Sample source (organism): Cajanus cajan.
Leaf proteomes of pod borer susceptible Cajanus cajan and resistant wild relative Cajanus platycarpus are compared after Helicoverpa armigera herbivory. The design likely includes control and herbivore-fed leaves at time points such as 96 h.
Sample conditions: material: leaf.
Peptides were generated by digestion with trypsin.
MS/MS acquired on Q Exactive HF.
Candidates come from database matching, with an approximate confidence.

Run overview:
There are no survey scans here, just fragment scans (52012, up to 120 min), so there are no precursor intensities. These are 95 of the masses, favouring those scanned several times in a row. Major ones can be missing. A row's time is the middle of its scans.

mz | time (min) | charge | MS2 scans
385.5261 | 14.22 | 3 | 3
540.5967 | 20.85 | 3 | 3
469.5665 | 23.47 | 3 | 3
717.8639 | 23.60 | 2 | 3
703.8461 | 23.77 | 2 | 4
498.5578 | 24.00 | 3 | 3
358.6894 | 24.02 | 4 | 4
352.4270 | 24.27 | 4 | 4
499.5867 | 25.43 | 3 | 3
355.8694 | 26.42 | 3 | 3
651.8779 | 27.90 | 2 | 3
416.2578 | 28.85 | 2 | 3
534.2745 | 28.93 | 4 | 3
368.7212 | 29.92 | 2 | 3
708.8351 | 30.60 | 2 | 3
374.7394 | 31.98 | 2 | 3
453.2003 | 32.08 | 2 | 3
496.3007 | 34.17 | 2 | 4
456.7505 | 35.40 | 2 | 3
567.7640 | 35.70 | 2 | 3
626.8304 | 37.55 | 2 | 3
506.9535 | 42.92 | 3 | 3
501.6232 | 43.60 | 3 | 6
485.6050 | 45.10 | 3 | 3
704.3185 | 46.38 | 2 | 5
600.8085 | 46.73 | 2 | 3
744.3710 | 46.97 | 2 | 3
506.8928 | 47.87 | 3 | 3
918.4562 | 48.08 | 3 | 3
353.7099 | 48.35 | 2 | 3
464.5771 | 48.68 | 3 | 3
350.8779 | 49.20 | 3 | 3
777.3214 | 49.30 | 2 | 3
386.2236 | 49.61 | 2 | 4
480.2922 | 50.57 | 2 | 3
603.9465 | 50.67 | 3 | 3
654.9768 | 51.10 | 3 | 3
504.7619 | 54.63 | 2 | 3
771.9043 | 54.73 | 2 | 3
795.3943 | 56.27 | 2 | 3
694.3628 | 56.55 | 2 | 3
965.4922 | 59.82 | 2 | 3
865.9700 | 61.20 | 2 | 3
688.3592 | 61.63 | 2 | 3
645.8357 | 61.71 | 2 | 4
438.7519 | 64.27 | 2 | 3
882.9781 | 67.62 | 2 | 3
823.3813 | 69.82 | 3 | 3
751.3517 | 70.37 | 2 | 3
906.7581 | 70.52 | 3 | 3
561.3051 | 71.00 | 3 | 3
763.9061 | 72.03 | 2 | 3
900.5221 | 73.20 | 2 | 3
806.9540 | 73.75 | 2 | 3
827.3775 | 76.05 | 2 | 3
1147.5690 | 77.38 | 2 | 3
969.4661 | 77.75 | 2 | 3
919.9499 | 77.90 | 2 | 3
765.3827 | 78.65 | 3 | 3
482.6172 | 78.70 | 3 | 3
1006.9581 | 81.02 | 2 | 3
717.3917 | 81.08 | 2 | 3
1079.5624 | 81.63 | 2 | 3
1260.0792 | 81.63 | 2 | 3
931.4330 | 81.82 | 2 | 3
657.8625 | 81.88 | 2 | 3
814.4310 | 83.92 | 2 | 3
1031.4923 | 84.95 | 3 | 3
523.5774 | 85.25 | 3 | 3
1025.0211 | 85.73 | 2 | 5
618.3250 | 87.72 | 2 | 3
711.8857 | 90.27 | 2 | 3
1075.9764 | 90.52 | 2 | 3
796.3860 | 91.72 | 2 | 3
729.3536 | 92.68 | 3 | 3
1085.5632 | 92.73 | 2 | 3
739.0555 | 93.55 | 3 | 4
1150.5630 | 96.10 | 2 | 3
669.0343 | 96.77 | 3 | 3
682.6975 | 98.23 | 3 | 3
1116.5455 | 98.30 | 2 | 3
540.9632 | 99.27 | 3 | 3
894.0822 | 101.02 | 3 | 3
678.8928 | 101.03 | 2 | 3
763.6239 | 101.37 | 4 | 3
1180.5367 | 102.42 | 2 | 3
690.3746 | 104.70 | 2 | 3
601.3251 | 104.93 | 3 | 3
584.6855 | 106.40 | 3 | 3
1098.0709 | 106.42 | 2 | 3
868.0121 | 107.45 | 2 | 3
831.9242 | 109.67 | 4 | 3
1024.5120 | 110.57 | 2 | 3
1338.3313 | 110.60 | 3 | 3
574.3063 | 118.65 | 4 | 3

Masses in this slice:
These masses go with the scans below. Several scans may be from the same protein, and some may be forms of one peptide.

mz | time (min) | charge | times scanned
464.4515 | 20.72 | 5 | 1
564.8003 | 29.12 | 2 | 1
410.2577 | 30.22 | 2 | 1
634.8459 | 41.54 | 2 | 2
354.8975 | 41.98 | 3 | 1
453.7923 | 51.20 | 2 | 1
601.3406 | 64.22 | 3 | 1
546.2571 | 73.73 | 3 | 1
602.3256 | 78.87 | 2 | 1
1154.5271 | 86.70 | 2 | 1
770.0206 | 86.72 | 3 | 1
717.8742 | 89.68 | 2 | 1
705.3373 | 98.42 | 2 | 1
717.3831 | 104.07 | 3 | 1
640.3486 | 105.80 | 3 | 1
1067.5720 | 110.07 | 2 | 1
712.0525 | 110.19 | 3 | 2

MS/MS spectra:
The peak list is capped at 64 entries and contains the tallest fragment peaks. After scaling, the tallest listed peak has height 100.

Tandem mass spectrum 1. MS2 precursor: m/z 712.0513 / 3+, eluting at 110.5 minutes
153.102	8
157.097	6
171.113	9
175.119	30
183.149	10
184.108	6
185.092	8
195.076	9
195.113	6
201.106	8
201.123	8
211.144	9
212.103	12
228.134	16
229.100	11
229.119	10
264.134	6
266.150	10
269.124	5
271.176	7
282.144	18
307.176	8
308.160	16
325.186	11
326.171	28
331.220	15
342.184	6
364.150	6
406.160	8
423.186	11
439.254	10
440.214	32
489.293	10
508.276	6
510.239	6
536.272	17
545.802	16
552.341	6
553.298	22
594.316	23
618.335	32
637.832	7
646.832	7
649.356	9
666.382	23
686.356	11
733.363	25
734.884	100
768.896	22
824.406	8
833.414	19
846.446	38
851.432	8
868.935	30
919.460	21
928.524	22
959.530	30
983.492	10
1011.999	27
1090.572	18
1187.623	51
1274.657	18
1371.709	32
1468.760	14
Putative IDs:
1) NPLDLLPPSPMILDEWKR 0.99
Matched peaks: 157.10 (int(PS-CO)), 175.12 (y1), 183.15 (int(PL-CO)), 184.11 (a2), 185.09 (int(PS)), 195.08 (b2-NH3), 195.11 (int(PP)), 201.11 (int(PM-CO)), 201.12 (int(LD-CO)), 211.14 (int(PL)), 212.10 (b2), 229.10 (int(PM)), 229.12 (int(LD)), 264.13 (int(PPS-H2O)), 282.14 (int(PPS)), 307.18 (b3-H2O), 308.16 (b3-NH3), 325.19 (b3), 326.17 (int(PLD)), 342.18 (int(PMI)), 423.19 (b4-NH3), 439.25 (int(PLDL)), 440.21 (b4), 489.29 (y3), 510.24 (int(PPSPM)), 536.27 (b5-NH3), 552.34 (int(PLDLL)), 553.30 (b5), 594.32 (y9++), 618.34 (y4), 637.83 (y10++), 649.36 (b6-NH3), 666.38 (b6), 686.36 (y11++), 733.36 (y5), 734.88 (y12++), 846.45 (y6), 959.53 (y7), 1090.57 (y8), 1187.62 (y9), 1274.66 (y10), 1371.71 (y11), 1468.76 (y12)

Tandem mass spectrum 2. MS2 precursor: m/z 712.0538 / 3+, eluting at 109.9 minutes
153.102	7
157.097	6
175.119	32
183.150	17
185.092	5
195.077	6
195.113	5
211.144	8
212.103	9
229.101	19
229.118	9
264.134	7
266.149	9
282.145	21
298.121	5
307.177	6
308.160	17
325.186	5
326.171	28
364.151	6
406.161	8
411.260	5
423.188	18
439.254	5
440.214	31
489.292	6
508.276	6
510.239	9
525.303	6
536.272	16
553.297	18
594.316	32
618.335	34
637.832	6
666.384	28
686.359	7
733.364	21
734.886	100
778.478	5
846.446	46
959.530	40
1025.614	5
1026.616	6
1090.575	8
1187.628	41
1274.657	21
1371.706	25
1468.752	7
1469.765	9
Same precursor as scan 1. The peaks in common include scan 1's y9, y9++, y10, y10++, y11, y11++, y12 and y12++.
Putative IDs:
1) NPLDLLPPSPMILDEWKR 0.99
Matched peaks: 157.10 (int(PS-CO)), 175.12 (y1), 183.15 (int(PL-CO)), 185.09 (int(PS)), 195.08 (b2-NH3), 195.11 (int(PP)), 211.14 (int(PL)), 212.10 (b2), 229.10 (int(PM)), 229.12 (int(LD)), 264.13 (int(PPS-H2O)), 282.15 (int(PPS)), 307.18 (b3-H2O), 308.16 (b3-NH3), 325.19 (b3), 326.17 (int(PLD)), 423.19 (b4-NH3), 439.25 (int(PLDL)), 440.21 (b4), 489.29 (y3), 510.24 (int(PPSPM)), 525.30 (a5), 536.27 (b5-NH3), 553.30 (b5), 594.32 (y9++), 618.34 (y4), 637.83 (y10++), 666.38 (b6), 686.36 (y11++), 733.36 (y5), 734.89 (y12++), 846.45 (y6), 959.53 (y7), 1090.58 (y8), 1187.63 (y9), 1274.66 (y10), 1371.71 (y11), 1468.75 (y12), 1469.77 (y12 iso1)

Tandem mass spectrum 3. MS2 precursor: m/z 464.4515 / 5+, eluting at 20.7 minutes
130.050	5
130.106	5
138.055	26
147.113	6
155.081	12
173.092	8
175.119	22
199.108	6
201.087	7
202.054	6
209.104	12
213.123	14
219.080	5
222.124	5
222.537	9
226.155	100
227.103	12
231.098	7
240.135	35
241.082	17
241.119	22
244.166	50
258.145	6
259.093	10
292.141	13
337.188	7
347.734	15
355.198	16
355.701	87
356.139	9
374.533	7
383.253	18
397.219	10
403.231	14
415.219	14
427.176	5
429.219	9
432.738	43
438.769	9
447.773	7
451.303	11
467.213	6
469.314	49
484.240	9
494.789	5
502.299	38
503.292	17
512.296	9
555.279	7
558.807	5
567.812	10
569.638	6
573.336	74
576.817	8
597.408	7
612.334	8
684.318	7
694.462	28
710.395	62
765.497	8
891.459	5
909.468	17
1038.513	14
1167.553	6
Putative IDs:
1) KEPEKPKEEAEEEAPKPKPK 0.99
Matched peaks: 147.11 (y1), 226.16 (y2-H2O), 240.14 (b2-H2O), 241.12 (b2-NH3), 244.17 (y2), 258.15 (b2), 337.19 (b3-H2O), 347.73 (y6++), 355.20 (b3), 383.25 (y7++), 438.77 (y8-H2O++), 447.77 (y8++), 451.30 (y4-H2O), 467.21 (b4-NH3), 469.31 (y4), 484.24 (b4), 503.29 (y9-H2O++), 512.30 (y9++), 555.28 (int(PKEEA)), 567.81 (y10-H2O++), 569.64 (y15+++), 576.82 (y10++), 597.41 (y5), 612.33 (b5), 684.32 (int(PKEEAE)), 694.46 (y6), 765.50 (y7)
Probably mixed in: AM[Oxidation]HAVIDR (2+), giving 175.12 (y1), 219.08 (b2), 356.14 (b3), 403.23 (y3), 427.18 (b4), 502.30 (y4), 573.34 (y5), 710.40 (y6)

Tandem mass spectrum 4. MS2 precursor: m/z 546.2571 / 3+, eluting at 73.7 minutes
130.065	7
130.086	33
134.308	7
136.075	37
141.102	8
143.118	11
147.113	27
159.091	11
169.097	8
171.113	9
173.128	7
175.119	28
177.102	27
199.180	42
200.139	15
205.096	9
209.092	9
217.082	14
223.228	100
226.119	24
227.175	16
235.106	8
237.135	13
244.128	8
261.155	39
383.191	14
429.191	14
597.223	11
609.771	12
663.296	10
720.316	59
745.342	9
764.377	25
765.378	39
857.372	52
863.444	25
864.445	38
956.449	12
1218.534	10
Putative IDs:
1) FGLTDFVHGGESENK 0.99
Matched peaks: 130.09 (y1-NH3), 147.11 (y1), 177.10 (a2), 205.10 (b2), 244.13 (y2-NH3), 261.16 (y2), 429.19 (y8++), 609.77 (y11++), 663.30 (y6), 720.32 (y7), 745.34 (y14++), 857.37 (y8), 956.45 (y9), 1218.53 (y11)

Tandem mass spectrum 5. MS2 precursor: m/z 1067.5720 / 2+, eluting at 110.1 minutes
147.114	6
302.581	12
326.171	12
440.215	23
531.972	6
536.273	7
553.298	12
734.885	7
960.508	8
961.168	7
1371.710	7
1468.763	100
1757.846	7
The same neutral mass as scan 1, at another charge and at about the same time. Recurring here: scan 1's b4, b5, y11, y12 and y12++.
Putative IDs:
1) NPLDLLPPSPMILDEWKR 0.60
2) other 0.40
Matched peaks: 326.17 (int(PLD)), 440.22 (b4), 536.27 (b5-NH3), 553.30 (b5), 734.89 (y12++), 1371.71 (y11), 1468.76 (y12)

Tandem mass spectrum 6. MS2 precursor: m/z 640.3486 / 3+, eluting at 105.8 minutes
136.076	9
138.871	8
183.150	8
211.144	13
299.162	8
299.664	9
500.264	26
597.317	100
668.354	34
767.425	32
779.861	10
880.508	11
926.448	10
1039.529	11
Putative IDs:
1) AGEPLSIEEIIVAPPMPR 0.90
Matched peaks: 183.15 (int(PL-CO)), 211.14 (int(PL)), 299.16 (y5++), 500.26 (y4), 597.32 (y5), 668.35 (b7), 767.43 (y7), 880.51 (y8), 926.45 (b9), 1039.53 (b10)

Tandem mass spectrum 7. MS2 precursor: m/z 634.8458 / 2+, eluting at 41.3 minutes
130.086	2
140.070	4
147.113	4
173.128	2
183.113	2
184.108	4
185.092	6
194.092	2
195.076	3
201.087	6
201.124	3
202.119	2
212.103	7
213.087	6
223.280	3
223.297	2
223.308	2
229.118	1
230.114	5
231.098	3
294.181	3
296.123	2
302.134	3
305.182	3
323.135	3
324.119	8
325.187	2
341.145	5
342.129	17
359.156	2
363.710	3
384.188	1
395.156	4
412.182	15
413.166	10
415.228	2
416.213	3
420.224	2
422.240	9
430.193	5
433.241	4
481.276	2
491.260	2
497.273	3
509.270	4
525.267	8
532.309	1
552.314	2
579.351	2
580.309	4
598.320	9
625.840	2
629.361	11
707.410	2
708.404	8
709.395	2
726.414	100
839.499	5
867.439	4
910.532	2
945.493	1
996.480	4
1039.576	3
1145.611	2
Putative IDs:
1) QTEAIPPVQSAK 0.99
Matched peaks: 130.09 (y1-NH3), 147.11 (y1), 201.09 (int(EA)), 201.12 (y2-NH3), 202.12 (a2), 212.10 (b2-H2O), 213.09 (b2-NH3), 230.11 (b2), 231.10 (int(TE)), 294.18 (int(PPV)), 302.13 (int(TEA)), 305.18 (y3), 325.19 (int(PVQ)), 341.15 (b3-H2O), 342.13 (b3-NH3), 359.16 (b3), 363.71 (y7++), 412.18 (b4-H2O), 413.17 (b4-NH3), 415.23 (y4-H2O), 416.21 (y4-NH3), 422.24 (int(PPVQ)), 430.19 (b4), 433.24 (y4), 509.27 (int(PPVQS)), 525.27 (b5-H2O), 532.31 (y5), 580.31 (int(PPVQSA)), 625.84 (p-H2O++), 629.36 (y6), 708.40 (y7-H2O), 709.40 (y7-NH3), 726.41 (y7), 839.50 (y8), 910.53 (y9), 1039.58 (y10)

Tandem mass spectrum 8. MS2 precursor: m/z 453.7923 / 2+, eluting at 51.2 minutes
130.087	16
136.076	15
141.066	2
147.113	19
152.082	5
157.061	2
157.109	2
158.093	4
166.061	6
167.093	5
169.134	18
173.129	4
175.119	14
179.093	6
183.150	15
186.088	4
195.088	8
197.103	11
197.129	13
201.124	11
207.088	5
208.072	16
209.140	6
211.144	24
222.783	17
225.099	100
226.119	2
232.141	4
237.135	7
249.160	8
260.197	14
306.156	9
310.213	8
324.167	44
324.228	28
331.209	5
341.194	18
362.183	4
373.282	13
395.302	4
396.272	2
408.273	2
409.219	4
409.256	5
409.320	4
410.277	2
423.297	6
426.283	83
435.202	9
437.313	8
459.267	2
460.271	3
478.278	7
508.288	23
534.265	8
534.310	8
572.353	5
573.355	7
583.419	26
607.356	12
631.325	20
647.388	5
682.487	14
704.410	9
Putative IDs:
1) SHVPILLK 0.99
Matched peaks: 130.09 (y1-NH3), 147.11 (y1), 197.10 (a2), 207.09 (b2-H2O), 225.10 (b2), 260.20 (y2), 306.16 (b3-H2O), 310.21 (int(VPI)), 324.17 (b3), 324.23 (int(PIL)), 373.28 (y3), 410.28 (y7++), 423.30 (int(VPIL)), 437.31 (int(PILL)), 583.42 (y5), 647.39 (b6), 682.49 (y6)
Probably mixed in: SDPVVSFR (2+), giving 175.12 (y1), 409.22 (y3), 508.29 (y4), 607.36 (y5), 704.41 (y6)

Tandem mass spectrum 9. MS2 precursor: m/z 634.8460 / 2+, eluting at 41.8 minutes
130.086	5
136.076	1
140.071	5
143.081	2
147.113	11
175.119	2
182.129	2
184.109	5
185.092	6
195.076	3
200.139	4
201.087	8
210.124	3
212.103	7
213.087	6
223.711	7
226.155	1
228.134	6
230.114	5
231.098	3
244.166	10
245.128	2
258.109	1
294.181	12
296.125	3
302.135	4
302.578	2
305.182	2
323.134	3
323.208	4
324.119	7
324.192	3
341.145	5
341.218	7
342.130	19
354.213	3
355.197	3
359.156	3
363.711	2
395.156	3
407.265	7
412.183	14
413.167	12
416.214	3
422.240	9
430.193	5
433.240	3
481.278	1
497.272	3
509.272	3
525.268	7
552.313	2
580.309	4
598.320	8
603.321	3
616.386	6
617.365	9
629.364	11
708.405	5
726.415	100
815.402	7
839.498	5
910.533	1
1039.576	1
Same precursor as scan 7. Shared peaks include scan 7's y3, y4, y6, y7, y7++, y8, y9 and y10.
Putative IDs:
1) QTEAIPPVQSAK 0.99
Matched peaks: 130.09 (y1-NH3), 147.11 (y1), 200.14 (y2-H2O), 201.09 (int(EA)), 212.10 (b2-H2O), 213.09 (b2-NH3), 228.13 (int(VQ)), 230.11 (b2), 231.10 (int(TE)), 294.18 (int(PPV)), 302.14 (int(TEA)), 305.18 (y3), 341.15 (b3-H2O), 342.13 (b3-NH3), 355.20 (y7-NH3++), 359.16 (b3), 363.71 (y7++), 407.27 (int(IPPV)), 412.18 (b4-H2O), 413.17 (b4-NH3), 416.21 (y4-NH3), 422.24 (int(PPVQ)), 430.19 (b4), 433.24 (y4), 509.27 (int(PPVQS)), 525.27 (b5-H2O), 580.31 (int(PPVQSA)), 629.36 (y6), 708.41 (y7-H2O), 726.42 (y7), 839.50 (y8), 910.53 (y9), 1039.58 (y10)

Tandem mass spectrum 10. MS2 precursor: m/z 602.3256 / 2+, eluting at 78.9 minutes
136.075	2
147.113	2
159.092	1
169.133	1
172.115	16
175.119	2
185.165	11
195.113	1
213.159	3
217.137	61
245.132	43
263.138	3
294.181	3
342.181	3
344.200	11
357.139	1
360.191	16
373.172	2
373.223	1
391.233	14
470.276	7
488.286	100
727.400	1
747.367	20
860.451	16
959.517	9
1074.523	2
Putative IDs:
1) MLVIGSDPPFK 0.99
Matched peaks: 147.11 (y1), 185.17 (int(LV-CO)), 195.11 (int(PP)), 213.16 (int(LV)), 217.14 (a2), 245.13 (b2), 294.18 (y2), 342.18 (int(PPF)), 344.20 (b3), 357.14 (int(GSDP)), 373.17 (int(IGSD)), 373.22 (y3-H2O), 391.23 (y3), 470.28 (y4-H2O), 488.29 (y4), 747.37 (y7), 860.45 (y8), 959.52 (y9)

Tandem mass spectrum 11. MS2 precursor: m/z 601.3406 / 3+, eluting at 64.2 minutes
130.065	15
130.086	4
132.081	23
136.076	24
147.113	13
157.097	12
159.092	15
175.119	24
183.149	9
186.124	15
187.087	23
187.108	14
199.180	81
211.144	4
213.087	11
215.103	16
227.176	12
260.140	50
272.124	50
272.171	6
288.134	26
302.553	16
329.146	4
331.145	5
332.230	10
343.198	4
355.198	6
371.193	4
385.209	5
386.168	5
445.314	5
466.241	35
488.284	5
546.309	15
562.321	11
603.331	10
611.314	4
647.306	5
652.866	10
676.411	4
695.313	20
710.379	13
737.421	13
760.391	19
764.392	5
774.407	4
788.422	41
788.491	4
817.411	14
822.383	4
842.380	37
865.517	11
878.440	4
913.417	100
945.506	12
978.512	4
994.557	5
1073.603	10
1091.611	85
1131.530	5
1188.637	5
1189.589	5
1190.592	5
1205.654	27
Putative IDs:
1) IIGVDVNPEKYEIGKK 0.99
Matched peaks: 130.09 (y1-NH3), 136.08 (imm Y), 147.11 (y1), 199.18 (a2), 227.18 (b2), 272.12 (int(GVD)), 329.15 (int(DVN)), 332.23 (y3), 355.20 (int(PEK)), 371.19 (int(GVDV)), 385.21 (int(IGVD)), 445.31 (y4), 546.31 (y9++), 603.33 (y10++), 647.31 (int(PEKYE)), 652.87 (y11++), 710.38 (y12++), 737.42 (y6), 760.39 (int(PEKYEI)), 788.42 (y14++), 865.52 (y7), 994.56 (y8), 1073.60 (y9-H2O), 1091.61 (y9), 1188.64 (y10-NH3), 1205.65 (y10)
Probably mixed in: TWAFNDAGYR (2+), giving 175.12 (y1), 288.13 (b2), 466.24 (y4), 695.31 (y6), 842.38 (y7), 913.42 (y8)

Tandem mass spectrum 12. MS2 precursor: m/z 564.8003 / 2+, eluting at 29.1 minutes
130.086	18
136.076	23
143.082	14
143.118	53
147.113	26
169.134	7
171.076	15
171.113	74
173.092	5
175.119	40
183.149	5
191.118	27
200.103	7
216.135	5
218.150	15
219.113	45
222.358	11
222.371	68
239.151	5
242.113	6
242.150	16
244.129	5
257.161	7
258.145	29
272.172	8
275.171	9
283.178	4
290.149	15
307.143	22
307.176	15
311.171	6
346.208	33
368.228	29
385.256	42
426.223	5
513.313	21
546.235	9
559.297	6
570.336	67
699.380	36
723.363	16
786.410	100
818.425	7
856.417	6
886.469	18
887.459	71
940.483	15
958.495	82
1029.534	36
Putative IDs:
1) VAATSEGQPIR 0.90
Matched peaks: 143.08 (int(AA)), 143.12 (a2), 171.11 (b2), 173.09 (int(AT)), 175.12 (y1), 242.15 (b3), 244.13 (int(AAT)), 368.23 (y3-NH3), 385.26 (y3), 513.31 (y4), 570.34 (y5), 699.38 (y6), 786.41 (y7), 887.46 (y8), 940.48 (y9-H2O), 958.50 (y9), 1029.53 (y10)

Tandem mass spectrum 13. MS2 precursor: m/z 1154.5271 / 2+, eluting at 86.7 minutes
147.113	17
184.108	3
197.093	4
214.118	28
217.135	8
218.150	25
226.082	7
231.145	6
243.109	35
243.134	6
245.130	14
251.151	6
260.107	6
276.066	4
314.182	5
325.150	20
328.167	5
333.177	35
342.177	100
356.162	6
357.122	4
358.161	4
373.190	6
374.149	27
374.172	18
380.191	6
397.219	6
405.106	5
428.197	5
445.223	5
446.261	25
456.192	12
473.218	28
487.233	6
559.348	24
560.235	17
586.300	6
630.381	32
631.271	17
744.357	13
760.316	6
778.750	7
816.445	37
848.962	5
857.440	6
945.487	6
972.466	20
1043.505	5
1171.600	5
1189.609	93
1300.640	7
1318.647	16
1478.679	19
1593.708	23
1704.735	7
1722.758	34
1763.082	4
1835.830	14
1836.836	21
Putative IDs:
1) VNQMIEDC[Carbamidomethyl]EPFEGEALLDAK 0.99
Matched peaks: 147.11 (y1), 197.09 (b2-NH3), 214.12 (b2), 217.14 (int(MI-CO)), 218.15 (y2), 243.11 (int(NQ)), 243.13 (int(IE)), 245.13 (int(MI)), 260.11 (int(QM)), 276.07 (int(DC[Carbamidomethyl])), 314.18 (a3), 325.15 (b3-NH3), 333.18 (y3), 342.18 (b3), 356.16 (int(MIE-H2O)), 358.16 (int(IED)), 373.19 (int(QMI)), 374.15 (int(NQM)), 374.17 (int(MIE)), 405.11 (int(EDC[Carbamidomethyl])), 445.22 (a4), 446.26 (y4), 456.19 (b4-NH3), 473.22 (b4), 487.23 (int(NQMI)), 559.35 (y5), 560.24 (int(PFEGE)), 586.30 (b5), 630.38 (y6), 631.27 (int(PFEGEA)), 816.45 (y8), 945.49 (y9), 1171.60 (y11-H2O), 1189.61 (y11), 1300.64 (y12-H2O), 1318.65 (y12), 1478.68 (y13), 1593.71 (y14), 1704.74 (y15-H2O), 1722.76 (y15), 1835.83 (y16), 1836.84 (y16 iso1)

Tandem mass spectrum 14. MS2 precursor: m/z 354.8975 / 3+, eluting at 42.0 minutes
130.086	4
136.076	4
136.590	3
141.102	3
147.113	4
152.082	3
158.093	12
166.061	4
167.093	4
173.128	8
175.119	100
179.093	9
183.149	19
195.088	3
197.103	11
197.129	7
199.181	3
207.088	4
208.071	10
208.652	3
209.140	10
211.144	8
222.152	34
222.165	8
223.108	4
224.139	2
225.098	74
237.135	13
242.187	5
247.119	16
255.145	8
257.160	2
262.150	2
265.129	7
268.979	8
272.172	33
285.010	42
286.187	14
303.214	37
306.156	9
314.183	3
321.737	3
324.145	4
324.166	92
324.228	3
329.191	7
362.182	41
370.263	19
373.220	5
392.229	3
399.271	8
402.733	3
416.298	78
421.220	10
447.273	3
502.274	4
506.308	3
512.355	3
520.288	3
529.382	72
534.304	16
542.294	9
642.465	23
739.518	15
Relative to scan 8, the neutral mass is about 156.10 Da heavier. Shared peaks include that scan's b2 and b3. Shifted by that mass: that scan's y1 to 303.21 (y2 here), y2 to 416.30 (y3 here), y3 to 529.38 (y4 here), y5 to 739.52 (y6 here).
Putative IDs:
1) SHVPILLKR 0.99
Matched peaks: 158.09 (y1-NH3), 175.12 (y1), 183.15 (int(PI-CO)), 197.10 (a2), 197.13 (int(VP)), 207.09 (b2-H2O), 208.65 (y3++), 209.14 (int(HV-CO)), 211.14 (int(PI)), 225.10 (b2), 237.14 (int(HV)), 242.19 (int(LK)), 286.19 (y2-NH3), 303.21 (y2), 306.16 (b3-H2O), 321.74 (y5++), 324.17 (b3), 324.23 (int(PIL)), 370.26 (y6++), 399.27 (y3-NH3), 416.30 (y3), 421.22 (b4), 447.27 (int(HVPI)), 506.31 (a5), 512.36 (y4-NH3), 529.38 (y4), 534.30 (b5), 642.47 (y5), 739.52 (y6)
Probably mixed in: KQGLDFTPR (3+), giving 257.16 (b2), 272.17 (y2), 314.18 (b3), 373.22 (y3), 520.29 (y4), 542.29 (b5)

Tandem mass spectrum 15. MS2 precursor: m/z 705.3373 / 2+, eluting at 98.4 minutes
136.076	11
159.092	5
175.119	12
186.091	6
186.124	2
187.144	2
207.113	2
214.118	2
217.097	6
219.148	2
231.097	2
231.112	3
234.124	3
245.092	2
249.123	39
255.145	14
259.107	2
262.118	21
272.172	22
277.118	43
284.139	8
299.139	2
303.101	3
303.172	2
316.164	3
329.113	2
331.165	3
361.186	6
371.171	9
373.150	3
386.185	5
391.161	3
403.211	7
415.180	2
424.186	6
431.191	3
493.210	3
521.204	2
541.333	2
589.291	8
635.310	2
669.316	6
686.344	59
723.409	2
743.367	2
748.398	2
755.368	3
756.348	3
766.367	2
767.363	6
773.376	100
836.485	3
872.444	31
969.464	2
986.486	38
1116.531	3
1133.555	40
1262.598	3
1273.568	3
Putative IDs:
1) FEFNVSPWMPR 0.99
Matched peaks: 159.09 (imm W), 175.12 (y1), 186.12 (int(NV-CO)), 214.12 (int(NV)), 234.12 (int(FN-CO)), 249.12 (a2), 255.15 (y2-NH3), 259.11 (b2-H2O), 262.12 (int(FN)), 272.17 (y2), 277.12 (b2), 284.14 (int(PW)), 361.19 (int(FNV)), 371.17 (int(SPW)), 373.15 (int(EFN-H2O)), 386.19 (y3-NH3), 391.16 (int(EFN)), 403.21 (y3), 415.18 (int(PWM)), 424.19 (b3), 521.20 (b4-NH3), 589.29 (y4), 669.32 (y5-NH3), 686.34 (y5), 755.37 (y6-H2O), 756.35 (y6-NH3), 773.38 (y6), 872.44 (y7), 969.46 (y8-NH3), 986.49 (y8), 1116.53 (y9-NH3), 1133.56 (y9), 1262.60 (y10)

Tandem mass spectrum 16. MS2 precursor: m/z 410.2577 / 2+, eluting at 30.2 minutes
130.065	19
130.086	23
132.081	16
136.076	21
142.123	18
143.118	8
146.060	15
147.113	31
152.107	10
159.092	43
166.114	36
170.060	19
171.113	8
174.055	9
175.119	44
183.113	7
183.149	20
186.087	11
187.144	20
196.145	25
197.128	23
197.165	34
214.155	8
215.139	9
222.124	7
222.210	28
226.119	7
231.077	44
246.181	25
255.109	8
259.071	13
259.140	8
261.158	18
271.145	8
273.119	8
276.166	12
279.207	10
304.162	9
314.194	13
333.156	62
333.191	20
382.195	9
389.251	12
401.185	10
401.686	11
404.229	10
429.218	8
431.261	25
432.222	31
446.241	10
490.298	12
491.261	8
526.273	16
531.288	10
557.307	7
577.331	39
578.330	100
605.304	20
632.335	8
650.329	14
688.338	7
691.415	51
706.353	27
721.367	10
Putative IDs:
1) KIFGQVK 0.80
2) other 0.20
Matched peaks: 130.09 (y1-NH3), 147.11 (y1), 246.18 (y2), 333.16 (int(FGQ)), 389.25 (b3), 431.26 (y4), 432.22 (int(FGQV)), 446.24 (int(IFGQ)), 557.31 (b5-NH3), 578.33 (y5), 691.42 (y6)

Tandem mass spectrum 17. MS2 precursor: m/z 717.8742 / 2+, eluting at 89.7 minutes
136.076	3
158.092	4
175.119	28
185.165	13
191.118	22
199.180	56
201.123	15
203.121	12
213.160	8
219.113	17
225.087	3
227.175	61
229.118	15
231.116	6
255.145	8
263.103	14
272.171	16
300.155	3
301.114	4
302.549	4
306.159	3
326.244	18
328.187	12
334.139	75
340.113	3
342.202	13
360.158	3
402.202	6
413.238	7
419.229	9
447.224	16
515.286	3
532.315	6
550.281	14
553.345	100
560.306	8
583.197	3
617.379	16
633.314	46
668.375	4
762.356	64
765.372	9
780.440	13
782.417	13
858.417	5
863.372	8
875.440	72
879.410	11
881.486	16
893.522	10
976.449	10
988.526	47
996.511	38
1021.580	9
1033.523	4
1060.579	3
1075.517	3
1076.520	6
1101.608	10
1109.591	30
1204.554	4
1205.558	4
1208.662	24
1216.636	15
Putative IDs:
1) AFDLLIEGQC[Carbamidomethyl]LR 0.99
Matched peaks: 158.09 (y1-NH3), 175.12 (y1), 191.12 (a2), 219.11 (b2), 300.16 (int(IEG)), 334.14 (b3), 342.20 (int(DLL)), 413.24 (int(LIEG)), 419.23 (a4), 447.22 (b4), 532.32 (a5), 560.31 (b5), 633.31 (y5), 762.36 (y6), 858.42 (y7-NH3), 875.44 (y7), 988.53 (y8), 1101.61 (y9), 1216.64 (y10)

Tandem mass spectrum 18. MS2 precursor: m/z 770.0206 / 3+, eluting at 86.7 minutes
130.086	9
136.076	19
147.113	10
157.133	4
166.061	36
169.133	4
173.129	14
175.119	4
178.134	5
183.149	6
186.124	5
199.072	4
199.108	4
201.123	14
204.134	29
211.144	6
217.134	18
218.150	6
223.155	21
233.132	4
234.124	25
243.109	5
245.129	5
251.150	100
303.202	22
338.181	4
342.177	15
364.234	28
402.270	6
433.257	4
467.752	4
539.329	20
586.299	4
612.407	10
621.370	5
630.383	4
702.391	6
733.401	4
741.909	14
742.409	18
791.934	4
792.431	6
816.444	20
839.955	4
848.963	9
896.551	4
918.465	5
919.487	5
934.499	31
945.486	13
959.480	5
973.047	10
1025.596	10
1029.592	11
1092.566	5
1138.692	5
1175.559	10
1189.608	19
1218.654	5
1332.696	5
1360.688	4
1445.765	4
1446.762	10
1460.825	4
Same neutral mass as scan 13, in a different charge state and at about the same time. Shared peaks include that scan's b3, b5, y1, y2, y6, y8, y9 and y11.
Putative IDs:
1) VNQMIEDC[Carbamidomethyl]EPFEGEALLDAK 0.90
Matched peaks: 130.09 (y1-NH3), 147.11 (y1), 186.12 (a2), 201.12 (y2-NH3), 218.15 (y2), 342.18 (b3), 586.30 (b5), 630.38 (y6), 816.44 (y8), 945.49 (y9), 1092.57 (y10), 1189.61 (y11)
Probably mixed in: IHLSLVANPSHLEAVNPLVVGK (3+), giving 204.13 (y2), 251.15 (b2), 303.20 (y3), 364.23 (b3), 402.27 (y4), 612.41 (y6), 896.55 (y9), 1025.60 (y10)

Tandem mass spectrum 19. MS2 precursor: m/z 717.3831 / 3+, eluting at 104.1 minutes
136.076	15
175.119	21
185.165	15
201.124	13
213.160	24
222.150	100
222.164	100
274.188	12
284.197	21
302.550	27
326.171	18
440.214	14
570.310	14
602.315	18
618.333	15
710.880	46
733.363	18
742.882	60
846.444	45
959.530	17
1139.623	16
Against scan 2, the neutral mass is about 15.99 Da heavier. Recurring here: that scan's b4, y1, y4, y5, y6 and y7. Shifted by that mass, divided by the ion's charge: scan 2's y9++ to 602.32, y12++ to 742.88.
Putative IDs:
1) NPLDLLPPSPM[Oxidation]ILDEWKR 0.90
Matched peaks: 175.12 (y1), 326.17 (int(PLD)), 440.21 (b4), 570.31 (y9-CH4SO++), 602.32 (y9++), 618.33 (y4), 710.88 (y12-CH4SO++), 733.36 (y5), 742.88 (y12++), 846.44 (y6), 959.53 (y7), 1139.62 (y9-CH4SO)

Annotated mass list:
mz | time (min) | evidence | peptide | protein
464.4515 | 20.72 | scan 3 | KEPEKPKEEAEEEAPKPKPK | Elongation factor 1-gamma (A0A151SB75)
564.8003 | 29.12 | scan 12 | VAATSEGQPIR | alcohol dehydrogenase (A0A151U1P5)
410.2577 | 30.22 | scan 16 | KIFGQVK (uncertain) | Elongation factor 1-gamma (A0A151SB75), if the peptide is right
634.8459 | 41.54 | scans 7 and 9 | QTEAIPPVQSAK | Elongation factor 1-gamma (A0A151SB75)
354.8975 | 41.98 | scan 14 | SHVPILLKR | alcohol dehydrogenase (A0A151U1P5)
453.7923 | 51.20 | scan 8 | SHVPILLK | alcohol dehydrogenase (A0A151U1P5)
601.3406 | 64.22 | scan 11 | IIGVDVNPEKYEIGKK | alcohol dehydrogenase (A0A151U1P5)
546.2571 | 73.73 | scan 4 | FGLTDFVHGGESENK | alcohol dehydrogenase (A0A151U1P5)
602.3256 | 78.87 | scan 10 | MLVIGSDPPFK | Elongation factor 1-gamma (A0A151SB75)
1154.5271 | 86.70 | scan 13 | VNQMIEDC[Carbamidomethyl]EPFEGEALLDAK | Elongation factor 1-gamma (A0A151SB75)
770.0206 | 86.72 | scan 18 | VNQMIEDC[Carbamidomethyl]EPFEGEALLDAK | Elongation factor 1-gamma (A0A151SB75)
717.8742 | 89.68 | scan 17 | AFDLLIEGQC[Carbamidomethyl]LR | alcohol dehydrogenase (A0A151U1P5)
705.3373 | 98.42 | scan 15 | FEFNVSPWMPR | alcohol dehydrogenase (A0A151U1P5)
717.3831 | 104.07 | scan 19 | NPLDLLPPSPM[Oxidation]ILDEWKR | Elongation factor 1-gamma (A0A151SB75)
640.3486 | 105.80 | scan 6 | AGEPLSIEEIIVAPPMPR | alcohol dehydrogenase (A0A151U1P5)
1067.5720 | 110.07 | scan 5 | NPLDLLPPSPMILDEWKR (uncertain) | Elongation factor 1-gamma (A0A151SB75), if the peptide is right
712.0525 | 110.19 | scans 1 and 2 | NPLDLLPPSPMILDEWKR | Elongation factor 1-gamma (A0A151SB75)

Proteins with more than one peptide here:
- Scans 1, 2, 3, 7, 9, 10, 13, 18 and 19: 5 peptides of Elongation factor 1-gamma (KK1_025995, A0A151SB75). These scans cover residues 173-184, 206-243, 310-320 and 362-381 of its 384 residues. Scans 5 and 16 may belong here too.
- Scans 4, 6, 8, 11, 12, 14, 15 and 17: 8 peptides of alcohol dehydrogenase (KK1_005794, A0A151U1P5). These scans cover residues 5-15, 24-41, 122-132, 314-322, 491-521 and 632-643 of its 650 residues.